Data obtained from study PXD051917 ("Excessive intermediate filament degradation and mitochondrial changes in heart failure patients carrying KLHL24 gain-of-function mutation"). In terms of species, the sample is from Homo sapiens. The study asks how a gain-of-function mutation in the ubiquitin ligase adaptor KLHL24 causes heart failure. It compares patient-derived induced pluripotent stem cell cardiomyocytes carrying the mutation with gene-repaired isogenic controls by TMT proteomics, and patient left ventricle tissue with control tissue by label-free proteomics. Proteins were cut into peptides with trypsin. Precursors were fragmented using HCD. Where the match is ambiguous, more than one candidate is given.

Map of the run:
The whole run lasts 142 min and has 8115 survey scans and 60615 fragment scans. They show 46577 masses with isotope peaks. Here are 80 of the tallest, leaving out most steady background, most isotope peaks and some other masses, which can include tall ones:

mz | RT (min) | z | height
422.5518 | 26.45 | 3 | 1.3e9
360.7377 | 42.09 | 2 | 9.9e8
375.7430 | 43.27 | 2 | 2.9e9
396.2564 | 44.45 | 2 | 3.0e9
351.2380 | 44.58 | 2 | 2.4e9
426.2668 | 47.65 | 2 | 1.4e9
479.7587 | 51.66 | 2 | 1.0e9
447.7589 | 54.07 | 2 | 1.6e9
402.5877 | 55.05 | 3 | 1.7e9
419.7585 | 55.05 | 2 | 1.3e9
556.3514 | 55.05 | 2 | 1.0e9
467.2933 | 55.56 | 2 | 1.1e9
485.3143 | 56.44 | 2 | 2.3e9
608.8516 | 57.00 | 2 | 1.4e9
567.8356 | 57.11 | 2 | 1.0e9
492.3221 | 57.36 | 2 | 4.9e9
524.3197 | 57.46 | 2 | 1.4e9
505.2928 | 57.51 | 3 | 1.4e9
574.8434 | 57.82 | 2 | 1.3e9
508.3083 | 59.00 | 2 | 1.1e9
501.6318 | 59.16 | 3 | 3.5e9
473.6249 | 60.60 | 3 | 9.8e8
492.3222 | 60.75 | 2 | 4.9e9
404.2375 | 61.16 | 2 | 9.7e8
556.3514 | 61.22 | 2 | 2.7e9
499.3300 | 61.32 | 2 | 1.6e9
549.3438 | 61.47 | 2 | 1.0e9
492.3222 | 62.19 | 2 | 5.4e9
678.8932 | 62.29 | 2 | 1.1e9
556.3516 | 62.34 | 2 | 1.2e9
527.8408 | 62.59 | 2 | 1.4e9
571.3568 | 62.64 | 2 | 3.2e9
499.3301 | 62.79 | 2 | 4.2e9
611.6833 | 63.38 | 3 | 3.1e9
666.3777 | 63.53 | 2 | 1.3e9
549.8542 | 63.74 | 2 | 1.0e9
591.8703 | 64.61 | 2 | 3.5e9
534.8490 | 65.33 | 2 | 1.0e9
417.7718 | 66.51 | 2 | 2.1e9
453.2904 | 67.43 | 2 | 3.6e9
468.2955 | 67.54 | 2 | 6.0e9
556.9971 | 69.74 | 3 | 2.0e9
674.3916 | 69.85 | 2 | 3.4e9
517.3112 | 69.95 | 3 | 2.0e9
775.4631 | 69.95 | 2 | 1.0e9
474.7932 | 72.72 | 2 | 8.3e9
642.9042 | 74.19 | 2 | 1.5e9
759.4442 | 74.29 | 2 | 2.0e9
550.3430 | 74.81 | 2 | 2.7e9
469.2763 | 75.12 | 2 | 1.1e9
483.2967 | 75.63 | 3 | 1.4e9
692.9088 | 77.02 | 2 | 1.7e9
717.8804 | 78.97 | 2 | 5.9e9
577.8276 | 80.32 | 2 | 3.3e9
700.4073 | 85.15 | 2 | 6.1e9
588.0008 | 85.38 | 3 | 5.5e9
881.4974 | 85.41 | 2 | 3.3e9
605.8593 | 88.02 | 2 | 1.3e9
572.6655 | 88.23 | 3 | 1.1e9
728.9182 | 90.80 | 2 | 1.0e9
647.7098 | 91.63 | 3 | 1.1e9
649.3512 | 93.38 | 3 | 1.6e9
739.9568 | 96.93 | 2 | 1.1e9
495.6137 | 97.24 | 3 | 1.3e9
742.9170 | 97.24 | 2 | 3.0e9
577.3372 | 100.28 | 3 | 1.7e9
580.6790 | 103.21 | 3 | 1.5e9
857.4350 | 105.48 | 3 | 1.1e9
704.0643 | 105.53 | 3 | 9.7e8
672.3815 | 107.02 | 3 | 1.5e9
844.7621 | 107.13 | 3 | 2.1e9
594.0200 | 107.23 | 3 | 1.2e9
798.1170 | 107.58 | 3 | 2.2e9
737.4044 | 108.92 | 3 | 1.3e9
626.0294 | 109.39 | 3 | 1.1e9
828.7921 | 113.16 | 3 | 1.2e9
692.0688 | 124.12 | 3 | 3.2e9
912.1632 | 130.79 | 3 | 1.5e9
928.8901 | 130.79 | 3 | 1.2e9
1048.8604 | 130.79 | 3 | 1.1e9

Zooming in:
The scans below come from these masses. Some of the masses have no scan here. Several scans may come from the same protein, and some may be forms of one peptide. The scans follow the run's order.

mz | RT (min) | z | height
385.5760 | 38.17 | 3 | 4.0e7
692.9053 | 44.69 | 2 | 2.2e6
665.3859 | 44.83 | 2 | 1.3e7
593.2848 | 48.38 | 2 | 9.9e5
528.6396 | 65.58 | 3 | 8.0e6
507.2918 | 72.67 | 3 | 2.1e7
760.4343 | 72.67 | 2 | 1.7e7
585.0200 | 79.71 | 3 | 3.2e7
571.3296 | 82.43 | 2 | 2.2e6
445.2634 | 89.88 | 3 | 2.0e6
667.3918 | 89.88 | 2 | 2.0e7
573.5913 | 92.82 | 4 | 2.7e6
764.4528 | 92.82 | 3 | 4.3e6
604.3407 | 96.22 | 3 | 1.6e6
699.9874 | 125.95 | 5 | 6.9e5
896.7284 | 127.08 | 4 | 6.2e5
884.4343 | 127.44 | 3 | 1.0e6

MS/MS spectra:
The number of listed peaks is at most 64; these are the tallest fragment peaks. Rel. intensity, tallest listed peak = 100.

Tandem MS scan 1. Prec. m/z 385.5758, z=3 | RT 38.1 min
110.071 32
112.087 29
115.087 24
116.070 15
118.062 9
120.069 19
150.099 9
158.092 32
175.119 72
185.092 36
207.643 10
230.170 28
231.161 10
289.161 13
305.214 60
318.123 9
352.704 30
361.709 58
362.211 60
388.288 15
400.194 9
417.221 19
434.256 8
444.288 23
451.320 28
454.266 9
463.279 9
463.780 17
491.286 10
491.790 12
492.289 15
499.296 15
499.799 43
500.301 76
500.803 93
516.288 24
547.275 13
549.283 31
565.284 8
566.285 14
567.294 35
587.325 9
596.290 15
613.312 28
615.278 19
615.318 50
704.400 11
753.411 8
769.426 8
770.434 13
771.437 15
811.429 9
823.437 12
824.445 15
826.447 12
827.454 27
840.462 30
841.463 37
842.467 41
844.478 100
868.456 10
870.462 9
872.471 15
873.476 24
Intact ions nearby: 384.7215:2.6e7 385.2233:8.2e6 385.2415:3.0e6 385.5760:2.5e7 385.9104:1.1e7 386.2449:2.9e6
Candidate: no peptide assigned

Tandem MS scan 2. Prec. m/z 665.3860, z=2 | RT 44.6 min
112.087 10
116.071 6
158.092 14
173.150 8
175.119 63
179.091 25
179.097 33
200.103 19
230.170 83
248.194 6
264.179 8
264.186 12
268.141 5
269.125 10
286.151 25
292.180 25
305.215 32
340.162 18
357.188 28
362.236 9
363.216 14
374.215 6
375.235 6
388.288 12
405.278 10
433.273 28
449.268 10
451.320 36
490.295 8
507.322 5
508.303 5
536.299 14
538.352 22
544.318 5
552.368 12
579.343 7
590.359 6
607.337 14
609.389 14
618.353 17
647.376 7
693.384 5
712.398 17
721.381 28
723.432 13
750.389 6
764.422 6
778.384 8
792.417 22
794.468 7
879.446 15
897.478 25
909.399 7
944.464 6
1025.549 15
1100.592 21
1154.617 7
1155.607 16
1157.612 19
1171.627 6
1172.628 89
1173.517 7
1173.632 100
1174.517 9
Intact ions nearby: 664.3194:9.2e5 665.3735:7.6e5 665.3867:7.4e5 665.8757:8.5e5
Candidate: (+304.21)-GSSANASK(+304.21)
Probability: 0.99
From: Abscission/NoCut checkpoint regulator (ZFYVE19, Q96K21)
Assignments: 451.32 is y1; 305.22 is whole tag; 721.38 is b5; 792.42 is b6; 538.35 is y2; 879.45 is b7; 607.34 is b4; 536.30 is b3; 609.39 is y3; 723.43 is y4; 449.27 is b2; 362.24 is b1; 579.34 is a4; 794.47 is y5; 764.42 is a6; 693.38 is a5; 508.30 is a3

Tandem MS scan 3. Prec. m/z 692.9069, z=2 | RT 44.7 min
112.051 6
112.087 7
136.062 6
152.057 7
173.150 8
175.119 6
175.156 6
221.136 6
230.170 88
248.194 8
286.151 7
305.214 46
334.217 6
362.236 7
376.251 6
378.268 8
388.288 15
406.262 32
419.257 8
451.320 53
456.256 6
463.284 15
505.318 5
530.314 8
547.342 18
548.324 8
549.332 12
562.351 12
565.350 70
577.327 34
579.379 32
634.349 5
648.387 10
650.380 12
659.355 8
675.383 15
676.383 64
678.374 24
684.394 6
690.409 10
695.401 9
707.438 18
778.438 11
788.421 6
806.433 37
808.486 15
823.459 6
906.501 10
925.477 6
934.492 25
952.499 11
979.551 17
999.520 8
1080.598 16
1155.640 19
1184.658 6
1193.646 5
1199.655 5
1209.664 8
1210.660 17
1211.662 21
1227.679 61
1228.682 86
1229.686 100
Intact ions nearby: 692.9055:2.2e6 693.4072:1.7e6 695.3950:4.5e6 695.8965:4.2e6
Candidate: (+304.21)-TGNTQQK(+304.21)
Probability: 0.99
From: Abscission/NoCut checkpoint regulator (ZFYVE19, Q96K21)
Assignments: 451.32 is y1; 305.21 is whole tag; 806.43 is b5; 577.33 is b3; 406.26 is b1; 579.38 is y2; 934.49 is b6; 678.37 is b4; 707.44 is y3; 979.55 is y6; 808.49 is y4; 463.28 is b2; 562.35 is y2-NH3; 549.33 is a3; 650.38 is a4; 778.44 is a5; 690.41 is y3-NH3; 906.50 is a6; 378.27 is a1; 684.39 is precursor-NH3++; 788.42 is b5-H2O

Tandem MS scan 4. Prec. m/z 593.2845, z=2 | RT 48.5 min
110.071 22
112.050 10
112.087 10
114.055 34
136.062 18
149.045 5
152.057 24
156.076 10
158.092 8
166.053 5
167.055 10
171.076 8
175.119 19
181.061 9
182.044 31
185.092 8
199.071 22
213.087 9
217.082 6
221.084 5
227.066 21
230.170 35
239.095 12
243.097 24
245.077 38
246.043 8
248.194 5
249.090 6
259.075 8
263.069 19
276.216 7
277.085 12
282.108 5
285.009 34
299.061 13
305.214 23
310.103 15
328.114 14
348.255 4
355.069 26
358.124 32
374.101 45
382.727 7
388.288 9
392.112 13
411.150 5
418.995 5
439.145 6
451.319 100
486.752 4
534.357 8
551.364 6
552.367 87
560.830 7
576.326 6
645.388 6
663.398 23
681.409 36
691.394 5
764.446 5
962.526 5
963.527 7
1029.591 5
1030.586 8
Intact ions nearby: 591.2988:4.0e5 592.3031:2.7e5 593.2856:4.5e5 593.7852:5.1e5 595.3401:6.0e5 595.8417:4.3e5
Candidate: (+42.01)-AEDM(+15.99)ETK(+304.21)
Probability: 0.99
From: Cytochrome c oxidase subunit 6B1 (COX6B1, P14854)
Assignments: 451.32 is y1; 552.37 is y2; 374.10 is internal-EDM(+15.99)-H2O; 681.41 is y3; 114.06 is b1; 358.12 is b3; 243.10 is b2; 305.21 is whole tag; 663.40 is y3-H2O; 392.11 is internal-EDM(+15.99); 534.36 is y2-H2O; 764.45 is y4-CH4SO

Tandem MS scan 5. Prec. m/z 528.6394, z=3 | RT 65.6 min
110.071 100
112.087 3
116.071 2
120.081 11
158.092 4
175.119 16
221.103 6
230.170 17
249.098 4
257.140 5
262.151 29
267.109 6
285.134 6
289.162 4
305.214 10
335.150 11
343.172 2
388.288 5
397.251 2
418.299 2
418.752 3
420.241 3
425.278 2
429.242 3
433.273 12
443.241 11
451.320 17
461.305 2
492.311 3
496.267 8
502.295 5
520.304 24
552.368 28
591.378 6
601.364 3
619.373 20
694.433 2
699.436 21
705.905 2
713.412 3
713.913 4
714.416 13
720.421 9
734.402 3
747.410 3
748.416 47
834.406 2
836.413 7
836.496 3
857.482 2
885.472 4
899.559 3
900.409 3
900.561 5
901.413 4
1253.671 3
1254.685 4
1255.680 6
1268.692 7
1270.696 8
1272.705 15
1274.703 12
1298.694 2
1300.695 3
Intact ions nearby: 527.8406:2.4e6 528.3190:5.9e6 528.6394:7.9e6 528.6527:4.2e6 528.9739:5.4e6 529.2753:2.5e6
Candidate: (+304.21)-QSVEHFTK(+304.21)
Probability: 0.99
From: eIF5-mimic protein 2 (BZW1, Q7L1Q6)
Assignments: 110.07 is H immonium; 748.42 is b4; 552.37 is y2; 520.30 is b2; 699.44 is y3; 619.37 is b3; 451.32 is y1; 433.27 is b1; 120.08 is F immonium; 443.24 is b5++; 305.21 is whole tag; 720.42 is a4; 267.11 is internal-EH; 591.38 is a3; 285.13 is internal-HF; 502.30 is b2-H2O; 257.14 is internal-HF-CO; 249.10 is internal-EH-H2O; 885.47 is b5; 836.50 is y4; 601.36 is b3-H2O; 418.75 is y4++; 492.31 is a2; 857.48 is a5

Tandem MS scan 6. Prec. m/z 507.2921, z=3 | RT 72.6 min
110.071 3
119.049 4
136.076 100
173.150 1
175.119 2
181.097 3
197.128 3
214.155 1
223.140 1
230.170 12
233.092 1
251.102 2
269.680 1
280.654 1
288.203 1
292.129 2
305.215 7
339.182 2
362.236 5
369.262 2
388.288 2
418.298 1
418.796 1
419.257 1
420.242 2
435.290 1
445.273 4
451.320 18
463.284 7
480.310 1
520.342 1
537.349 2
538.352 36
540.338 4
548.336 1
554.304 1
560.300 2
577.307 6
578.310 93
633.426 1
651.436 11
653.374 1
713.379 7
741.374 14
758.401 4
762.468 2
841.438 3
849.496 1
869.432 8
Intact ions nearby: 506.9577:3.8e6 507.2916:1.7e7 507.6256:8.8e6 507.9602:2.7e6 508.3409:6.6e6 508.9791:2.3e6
Candidate: (+304.21)-GTDYQLSK(+304.21)
Probability: 0.99
From: Tyrosine--tRNA ligase, cytoplasmic (YARS1, P54577)
Assignments: 136.08 is Y immonium; 578.31 is b3; 538.35 is y2; 451.32 is y1; 741.37 is b4; 651.44 is y3; 869.43 is b5; 713.38 is a4; 305.22 is whole tag; 463.28 is b2; 362.24 is b1; 445.27 is b2-H2O; 841.44 is a5; 762.47 is y4-NH3; 292.13 is internal-YQ; 560.30 is b3-H2O; 435.29 is a2; 520.34 is y2-H2O; 633.43 is y3-H2O; 269.68 is y2++

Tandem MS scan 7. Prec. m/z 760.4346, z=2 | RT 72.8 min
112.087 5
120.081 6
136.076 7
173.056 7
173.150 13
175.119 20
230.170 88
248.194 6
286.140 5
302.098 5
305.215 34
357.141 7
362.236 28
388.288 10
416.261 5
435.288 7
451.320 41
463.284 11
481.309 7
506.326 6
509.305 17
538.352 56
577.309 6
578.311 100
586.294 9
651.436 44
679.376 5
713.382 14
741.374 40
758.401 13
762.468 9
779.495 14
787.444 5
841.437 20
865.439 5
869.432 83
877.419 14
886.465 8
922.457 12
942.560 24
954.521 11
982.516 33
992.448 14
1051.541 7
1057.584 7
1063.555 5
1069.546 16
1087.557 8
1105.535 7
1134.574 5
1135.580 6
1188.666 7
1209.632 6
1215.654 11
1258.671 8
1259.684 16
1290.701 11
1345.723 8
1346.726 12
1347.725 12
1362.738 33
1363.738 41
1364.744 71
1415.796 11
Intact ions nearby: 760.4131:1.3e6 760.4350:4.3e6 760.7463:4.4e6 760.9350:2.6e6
Same neutral mass as scan 6, at another charge and at about the same time. The peaks in common include scan 6's b1, b2, b3, b4, b5, y1, y2 and y3.
Candidate: (+304.21)-GTDYQLSK(+304.21)
Probability: 0.99
From: Tyrosine--tRNA ligase, cytoplasmic (YARS1, P54577)
Assignments: 578.31 is b3; 869.43 is b5; 538.35 is y2; 651.44 is y3; 451.32 is y1; 741.37 is b4; 305.22 is whole tag; 982.52 is b6; 362.24 is b1; 942.56 is y5; 841.44 is a5; 1069.55 is b7; 779.50 is y4; 713.38 is a4; 463.28 is b2; 954.52 is a6; 762.47 is y4-NH3; 435.29 is a2; 1051.54 is b7-H2O; 1057.58 is y6; 136.08 is Y immonium

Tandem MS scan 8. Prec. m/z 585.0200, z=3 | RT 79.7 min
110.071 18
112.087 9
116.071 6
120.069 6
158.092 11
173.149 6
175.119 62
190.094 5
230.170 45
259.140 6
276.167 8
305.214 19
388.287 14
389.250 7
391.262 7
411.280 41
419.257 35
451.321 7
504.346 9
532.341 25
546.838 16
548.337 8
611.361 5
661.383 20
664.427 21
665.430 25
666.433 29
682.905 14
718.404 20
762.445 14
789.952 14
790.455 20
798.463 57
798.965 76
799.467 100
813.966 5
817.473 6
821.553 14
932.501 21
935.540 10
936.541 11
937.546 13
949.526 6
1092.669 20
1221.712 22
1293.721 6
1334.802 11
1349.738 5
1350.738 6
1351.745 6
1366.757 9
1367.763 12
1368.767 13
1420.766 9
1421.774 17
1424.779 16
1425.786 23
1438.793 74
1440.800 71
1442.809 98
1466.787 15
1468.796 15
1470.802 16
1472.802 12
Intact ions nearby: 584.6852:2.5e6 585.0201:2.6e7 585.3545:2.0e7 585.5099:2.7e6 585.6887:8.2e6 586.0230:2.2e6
Candidate: (+304.21)-NIEGVDK(+304.21)LTR
Probability: 0.99
From: Protein phosphatase 1 regulatory subunit 7 (PPP1R7, Q15435)
Assignments: 799.47 is b5-H2O; 175.12 is y1; 411.28 is y4++; 419.26 is b1; 532.34 is b2; 1221.71 is y8; 932.50 is b6; 718.40 is b4; 661.38 is b3; 1092.67 is y7; 305.21 is whole tag; 546.84 is y7++; 821.55 is y4; 682.91 is b7++; 1334.80 is y9; 158.09 is y1-NH3; 112.09 is R-NH3 immonium; 504.35 is a2; 276.17 is y2; 389.25 is y3; 391.26 is a1; 259.14 is y2-NH3; 817.47 is b5; 611.36 is y8++

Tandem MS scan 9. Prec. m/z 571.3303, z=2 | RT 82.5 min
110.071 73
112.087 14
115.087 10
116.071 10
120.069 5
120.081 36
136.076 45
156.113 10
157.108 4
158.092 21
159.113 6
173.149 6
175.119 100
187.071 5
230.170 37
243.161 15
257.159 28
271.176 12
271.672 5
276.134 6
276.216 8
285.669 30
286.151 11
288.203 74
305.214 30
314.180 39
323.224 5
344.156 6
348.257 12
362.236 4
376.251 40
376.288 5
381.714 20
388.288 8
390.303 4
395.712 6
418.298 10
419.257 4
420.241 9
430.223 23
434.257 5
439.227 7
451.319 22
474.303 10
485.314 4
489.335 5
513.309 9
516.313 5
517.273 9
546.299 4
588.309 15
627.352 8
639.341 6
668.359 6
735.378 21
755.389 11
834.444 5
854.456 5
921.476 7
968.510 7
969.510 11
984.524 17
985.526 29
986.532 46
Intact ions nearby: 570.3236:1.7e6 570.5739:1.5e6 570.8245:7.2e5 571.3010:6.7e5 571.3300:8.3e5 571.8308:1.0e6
Candidate: (+304.21)-FSESVLR
Probability: 0.95
From: Chromobox protein homolog 6 (CBX6, O95503)
Assignments: 175.12 is y1; 288.20 is y2; 120.08 is F immonium; 305.21 is whole tag; 158.09 is y1-NH3; 112.09 is R-NH3 immonium; 271.18 is y2-NH3; 755.39 is b4; 474.30 is y4; 668.36 is b3; 854.46 is b5; 157.11 is y1-H2O

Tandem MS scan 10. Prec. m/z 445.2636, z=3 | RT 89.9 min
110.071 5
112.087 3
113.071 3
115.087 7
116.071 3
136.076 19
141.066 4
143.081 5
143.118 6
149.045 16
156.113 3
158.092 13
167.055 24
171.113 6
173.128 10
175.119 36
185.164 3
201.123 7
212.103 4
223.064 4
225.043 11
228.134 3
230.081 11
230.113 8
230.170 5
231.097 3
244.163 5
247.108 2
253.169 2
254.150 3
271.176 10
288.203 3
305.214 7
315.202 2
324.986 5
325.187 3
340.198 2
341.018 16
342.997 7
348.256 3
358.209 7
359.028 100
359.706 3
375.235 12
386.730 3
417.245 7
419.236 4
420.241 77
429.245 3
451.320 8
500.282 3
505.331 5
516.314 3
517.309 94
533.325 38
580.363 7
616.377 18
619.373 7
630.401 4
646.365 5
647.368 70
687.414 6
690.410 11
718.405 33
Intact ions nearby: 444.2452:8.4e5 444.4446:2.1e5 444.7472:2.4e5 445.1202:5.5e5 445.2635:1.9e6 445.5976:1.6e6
Candidate: (+304.21)-DINAVAASLR
Probability: 0.99
From: eIF5-mimic protein 2 (BZW1, Q7L1Q6)
Assignments: 517.31 is y5; 420.24 is b1; 647.37 is b3; 533.33 is b2; 175.12 is y1; 718.41 is b4; 616.38 is y6; 158.09 is y1-NH3; 375.24 is y3; 690.41 is a4; 173.13 is internal-SL-CO; 271.18 is y2-NH3; 230.11 is internal-AAS; 358.21 is y3-NH3; 201.12 is internal-SL; 619.37 is a3; 115.09 is internal-AA-CO; 305.21 is whole tag; 143.12 is internal-AV-CO; 687.41 is y7; 171.11 is internal-AV; 505.33 is a2; 143.08 is internal-AA; 212.10 is internal-AAS-H2O; 429.25 is y4-NH3; 112.09 is R-NH3 immonium; 288.20 is y2; 500.28 is y5-NH3; 228.13 is internal-IN

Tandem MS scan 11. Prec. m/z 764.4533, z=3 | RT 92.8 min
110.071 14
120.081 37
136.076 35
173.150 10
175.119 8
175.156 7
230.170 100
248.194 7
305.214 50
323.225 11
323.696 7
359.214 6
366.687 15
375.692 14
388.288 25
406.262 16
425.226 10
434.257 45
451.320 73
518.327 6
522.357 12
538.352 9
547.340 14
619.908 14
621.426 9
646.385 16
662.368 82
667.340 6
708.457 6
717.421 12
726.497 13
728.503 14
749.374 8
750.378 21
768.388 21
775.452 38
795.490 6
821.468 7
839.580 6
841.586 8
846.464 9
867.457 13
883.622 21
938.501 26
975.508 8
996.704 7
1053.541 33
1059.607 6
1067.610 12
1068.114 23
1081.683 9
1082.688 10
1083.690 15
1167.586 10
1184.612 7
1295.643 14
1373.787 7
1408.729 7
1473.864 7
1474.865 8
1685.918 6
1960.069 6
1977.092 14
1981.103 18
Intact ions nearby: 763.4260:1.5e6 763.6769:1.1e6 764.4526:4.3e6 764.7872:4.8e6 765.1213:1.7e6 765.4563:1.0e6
Candidate: (+304.21)-ELDLYDNQIK(+304.21)K(+304.21)
Probability: 0.99
From: Protein phosphatase 1 regulatory subunit 7 (PPP1R7, Q15435)
Assignments: 662.37 is b3; 451.32 is y1; 305.21 is whole tag; 434.26 is b1; 775.45 is b4; 136.08 is Y immonium; 1053.54 is b6; 883.62 is y2; 406.26 is a1; 619.91 is y5++; 547.34 is b2; 1295.64 is b8; 1167.59 is b7; 1408.73 is b9; 996.70 is y3

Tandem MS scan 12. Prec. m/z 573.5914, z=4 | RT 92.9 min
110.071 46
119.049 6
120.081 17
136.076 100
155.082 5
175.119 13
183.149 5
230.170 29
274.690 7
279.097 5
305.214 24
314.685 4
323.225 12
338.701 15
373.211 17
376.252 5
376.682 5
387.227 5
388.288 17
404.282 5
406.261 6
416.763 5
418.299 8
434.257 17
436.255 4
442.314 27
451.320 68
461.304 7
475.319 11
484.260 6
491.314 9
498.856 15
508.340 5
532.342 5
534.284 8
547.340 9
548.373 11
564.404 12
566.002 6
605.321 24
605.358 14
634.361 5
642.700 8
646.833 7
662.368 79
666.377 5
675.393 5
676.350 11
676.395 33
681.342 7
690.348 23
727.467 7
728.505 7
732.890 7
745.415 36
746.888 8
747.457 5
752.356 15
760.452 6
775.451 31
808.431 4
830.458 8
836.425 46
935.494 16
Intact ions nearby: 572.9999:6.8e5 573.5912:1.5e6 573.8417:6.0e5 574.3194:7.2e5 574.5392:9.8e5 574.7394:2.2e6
The same neutral mass as scan 11, in a different charge state and at about the same time. The peaks in common include scan 11's b1, b2, b3, b4 and y1.
Candidate: (+304.21)-ELDLYDNQIK(+304.21)K(+304.21)
Probability: 0.99
From: Protein phosphatase 1 regulatory subunit 7 (PPP1R7, Q15435)
Assignments: 136.08 is Y immonium; 662.37 is b3; 451.32 is y1; 775.45 is b4; 442.31 is y2++; 305.21 is whole tag; 434.26 is b1; 498.86 is y3++; 547.34 is b2; 406.26 is a1; 747.46 is a4

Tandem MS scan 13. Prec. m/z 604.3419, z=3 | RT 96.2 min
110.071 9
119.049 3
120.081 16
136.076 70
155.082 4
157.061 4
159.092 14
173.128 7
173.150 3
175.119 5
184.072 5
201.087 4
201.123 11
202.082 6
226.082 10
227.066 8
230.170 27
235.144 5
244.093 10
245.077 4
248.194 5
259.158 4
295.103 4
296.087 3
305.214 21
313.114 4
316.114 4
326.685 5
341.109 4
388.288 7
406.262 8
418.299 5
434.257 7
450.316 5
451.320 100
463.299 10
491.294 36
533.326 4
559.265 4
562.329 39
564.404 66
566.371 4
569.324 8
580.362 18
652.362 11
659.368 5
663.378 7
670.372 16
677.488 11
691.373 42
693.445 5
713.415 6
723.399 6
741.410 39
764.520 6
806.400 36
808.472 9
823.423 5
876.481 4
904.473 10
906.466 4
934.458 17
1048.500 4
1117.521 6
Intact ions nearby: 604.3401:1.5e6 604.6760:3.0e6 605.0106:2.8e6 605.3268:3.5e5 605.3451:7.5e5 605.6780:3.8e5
Candidate: (+304.21)-TYTAYVDLEK(+304.21)
Probability: 0.99
From: Tyrosine--tRNA ligase, cytoplasmic (YARS1, P54577)
Assignments: 451.32 is y1; 136.08 is Y immonium; 741.41 is b4; 305.21 is whole tag; 580.36 is y2; 670.37 is b3; 652.36 is b3-H2O; 904.47 is b5; 808.47 is y4; 569.32 is b2; 406.26 is b1; 713.42 is a4; 723.40 is b4-H2O; 693.45 is y3; 876.48 is a5

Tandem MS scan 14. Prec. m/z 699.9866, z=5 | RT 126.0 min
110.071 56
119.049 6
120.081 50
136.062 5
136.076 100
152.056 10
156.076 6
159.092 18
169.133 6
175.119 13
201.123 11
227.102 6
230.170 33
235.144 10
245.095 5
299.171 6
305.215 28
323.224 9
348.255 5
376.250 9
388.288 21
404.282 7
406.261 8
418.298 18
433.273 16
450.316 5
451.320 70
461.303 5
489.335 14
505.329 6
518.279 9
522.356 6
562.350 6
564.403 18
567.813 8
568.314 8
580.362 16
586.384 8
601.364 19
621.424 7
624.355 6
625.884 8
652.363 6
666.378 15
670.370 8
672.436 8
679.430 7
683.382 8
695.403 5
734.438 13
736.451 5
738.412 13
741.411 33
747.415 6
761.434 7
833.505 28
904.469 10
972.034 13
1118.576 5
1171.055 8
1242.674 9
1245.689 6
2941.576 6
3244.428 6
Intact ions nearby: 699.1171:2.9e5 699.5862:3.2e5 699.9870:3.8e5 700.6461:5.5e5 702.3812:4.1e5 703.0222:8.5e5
Candidate: (+304.21)-TYTAYVDLEK(+304.21)DFAAEVVHPGDLK(+304.21) picked at isotope +2
Probability: 0.90
From: Tyrosine--tRNA ligase, cytoplasmic (YARS1, P54577)
Assignments: 136.08 is Y immonium; 451.32 is y1; 110.07 is H immonium; 120.08 is F immonium; 741.41 is b4; 833.51 is y5; 305.22 is whole tag; 564.40 is y2; 904.47 is b5; 670.37 is b3; 406.26 is b1; 679.43 is y3; 652.36 is b3-H2O; 562.35 is internal-EK(+304.21); 736.45 is y4; 1118.58 is b7; 695.40 is internal-K(+304.21)DF

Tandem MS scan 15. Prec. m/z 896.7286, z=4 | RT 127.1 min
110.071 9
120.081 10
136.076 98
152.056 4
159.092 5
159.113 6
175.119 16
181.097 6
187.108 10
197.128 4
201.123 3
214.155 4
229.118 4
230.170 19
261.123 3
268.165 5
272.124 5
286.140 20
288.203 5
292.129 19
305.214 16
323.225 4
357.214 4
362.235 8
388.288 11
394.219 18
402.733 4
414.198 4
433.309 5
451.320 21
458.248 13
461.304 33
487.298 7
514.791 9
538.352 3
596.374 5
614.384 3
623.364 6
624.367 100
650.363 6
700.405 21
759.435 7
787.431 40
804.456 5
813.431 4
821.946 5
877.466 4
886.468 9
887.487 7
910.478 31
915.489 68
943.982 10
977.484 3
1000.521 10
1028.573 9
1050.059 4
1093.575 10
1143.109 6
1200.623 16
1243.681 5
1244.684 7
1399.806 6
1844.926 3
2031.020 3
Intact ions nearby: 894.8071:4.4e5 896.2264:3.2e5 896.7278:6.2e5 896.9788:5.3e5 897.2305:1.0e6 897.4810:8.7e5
Candidate: (+304.21)-GVYYQIGDVVSVIDEQDGK(+304.21)PYYAQIR
Probability: 0.99
From: GATA zinc finger domain-containing protein 1 (GATAD1, Q8WUU5)
Assignments: 624.37 is b3; 136.08 is Y immonium; 915.49 is b5; 787.43 is b4; 461.30 is b2; 910.48 is y7; 700.41 is y9++; 286.14 is internal-IGD; 292.13 is internal-YQ; 1200.62 is b8; 175.12 is y1; 305.21 is whole tag; 187.11 is internal-VS; 1000.52 is y14++; 1093.58 is y16++; 943.98 is y13++; 886.47 is y12++; 1028.57 is b6; 362.24 is b1; 487.30 is y4; 759.44 is a4; 1399.81 is y9; 1143.11 is y17++; 650.36 is y5; 159.11 is internal-VS-CO; 596.37 is a3; 288.20 is y2; 272.12 is internal-GDV; 821.95 is y11++; 433.31 is a2; 1050.06 is y15++; 877.47 is y12-H2O++; 414.20 is internal-QIGD; 813.43 is y6; 229.12 is internal-ID; 261.12 is internal-PY; 201.12 is internal-ID-CO

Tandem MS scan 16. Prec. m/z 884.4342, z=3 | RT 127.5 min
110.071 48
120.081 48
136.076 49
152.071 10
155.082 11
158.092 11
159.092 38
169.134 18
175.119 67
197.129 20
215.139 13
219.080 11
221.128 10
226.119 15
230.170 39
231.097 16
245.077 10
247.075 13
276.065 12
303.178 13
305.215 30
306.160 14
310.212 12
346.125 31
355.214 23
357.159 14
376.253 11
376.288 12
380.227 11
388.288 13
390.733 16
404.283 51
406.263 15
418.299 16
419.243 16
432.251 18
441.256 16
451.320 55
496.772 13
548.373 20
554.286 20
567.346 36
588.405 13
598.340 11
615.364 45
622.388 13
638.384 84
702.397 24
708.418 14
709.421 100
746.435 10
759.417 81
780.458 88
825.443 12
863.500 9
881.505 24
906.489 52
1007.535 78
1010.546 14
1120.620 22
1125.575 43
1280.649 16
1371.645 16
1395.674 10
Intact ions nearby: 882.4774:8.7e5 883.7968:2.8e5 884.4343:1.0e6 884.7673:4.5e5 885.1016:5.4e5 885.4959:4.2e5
Candidate: (+304.21)-VYAAATEDMDC(+57.02)LTFGSPVLMR
Probability: 0.99
From: Flap endonuclease 1 (FEN1, P39748)
Assignments: 709.42 is b4; 780.46 is b5; 638.38 is b3; 759.42 is y7; 1007.54 is y9; 175.12 is y1; 906.49 is y8; 404.28 is b1; 136.08 is Y immonium; 120.08 is F immonium; 615.36 is y5; 1125.58 is b8; 567.35 is b2; 346.13 is internal-TED; 305.22 is whole tag; 702.40 is y6; 881.51 is b6; 1120.62 is y10; 197.13 is internal-PV; 169.13 is internal-PV-CO; 419.24 is y3; 1280.65 is y11; 1371.65 is b10; 231.10 is internal-TE; 441.26 is internal-PVLM; 1010.55 is b7; 306.16 is y2; 215.14 is internal-LT; 247.08 is internal-DM; 310.21 is internal-PVL; 376.29 is a1; 276.07 is internal-DC(+57.02); 219.08 is internal-DM-CO; 158.09 is y1-NH3; 598.34 is y5-NH3; 245.08 is internal-ED; 1395.67 is y12; 863.50 is b6-H2O

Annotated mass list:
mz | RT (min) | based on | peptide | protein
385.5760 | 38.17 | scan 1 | unknown | -
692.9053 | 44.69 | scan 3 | (+304.21)-TGNTQQK(+304.21) | ZFYVE19
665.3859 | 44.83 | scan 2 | (+304.21)-GSSANASK(+304.21) | ZFYVE19
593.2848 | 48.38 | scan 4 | (+42.01)-AEDM(+15.99)ETK(+304.21) | COX6B1
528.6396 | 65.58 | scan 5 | (+304.21)-QSVEHFTK(+304.21) | BZW1
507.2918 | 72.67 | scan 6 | (+304.21)-GTDYQLSK(+304.21) | YARS1
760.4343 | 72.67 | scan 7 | (+304.21)-GTDYQLSK(+304.21) | YARS1
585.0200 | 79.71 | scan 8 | (+304.21)-NIEGVDK(+304.21)LTR | PPP1R7
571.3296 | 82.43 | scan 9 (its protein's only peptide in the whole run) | (+304.21)-FSESVLR | CBX6 (rests on one peptide)
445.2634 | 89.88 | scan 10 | (+304.21)-DINAVAASLR | BZW1
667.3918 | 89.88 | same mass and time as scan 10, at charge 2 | (+304.21)-DINAVAASLR | BZW1
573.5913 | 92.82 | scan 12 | (+304.21)-ELDLYDNQIK(+304.21)K(+304.21) | PPP1R7
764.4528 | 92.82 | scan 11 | (+304.21)-ELDLYDNQIK(+304.21)K(+304.21) | PPP1R7
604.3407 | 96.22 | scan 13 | (+304.21)-TYTAYVDLEK(+304.21) | YARS1
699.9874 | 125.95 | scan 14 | (+304.21)-TYTAYVDLEK(+304.21)DFAAEVVHPGDLK(+304.21) picked at isotope +2 | YARS1
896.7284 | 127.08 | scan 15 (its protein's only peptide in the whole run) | (+304.21)-GVYYQIGDVVSVIDEQDGK(+304.21)PYYAQIR | GATAD1 (rests on one peptide)
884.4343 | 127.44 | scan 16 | (+304.21)-VYAAATEDMDC(+57.02)LTFGSPVLMR | FEN1

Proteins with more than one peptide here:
- Scans 2 and 3: 2 peptides of Abscission/NoCut checkpoint regulator (ZFYVE19, Q96K21). These scans cover residues 117-123 and 135-142 of its 471 residues.
- Scans 5 and 10: 2 peptides of eIF5-mimic protein 2 (BZW1, Q7L1Q6). These scans cover residues 198-207 and 224-231 of its 419 residues.
- Scans 6, 7, 13 and 14: 3 peptides of Tyrosine--tRNA ligase, cytoplasmic (YARS1, P54577). These scans cover residues 120-127 and 288-310 of its 528 residues.
- Scans 8, 11 and 12: 2 peptides of Protein phosphatase 1 regulatory subunit 7 (PPP1R7, Q15435). These scans cover residues 124-134 and 156-165 of its 360 residues.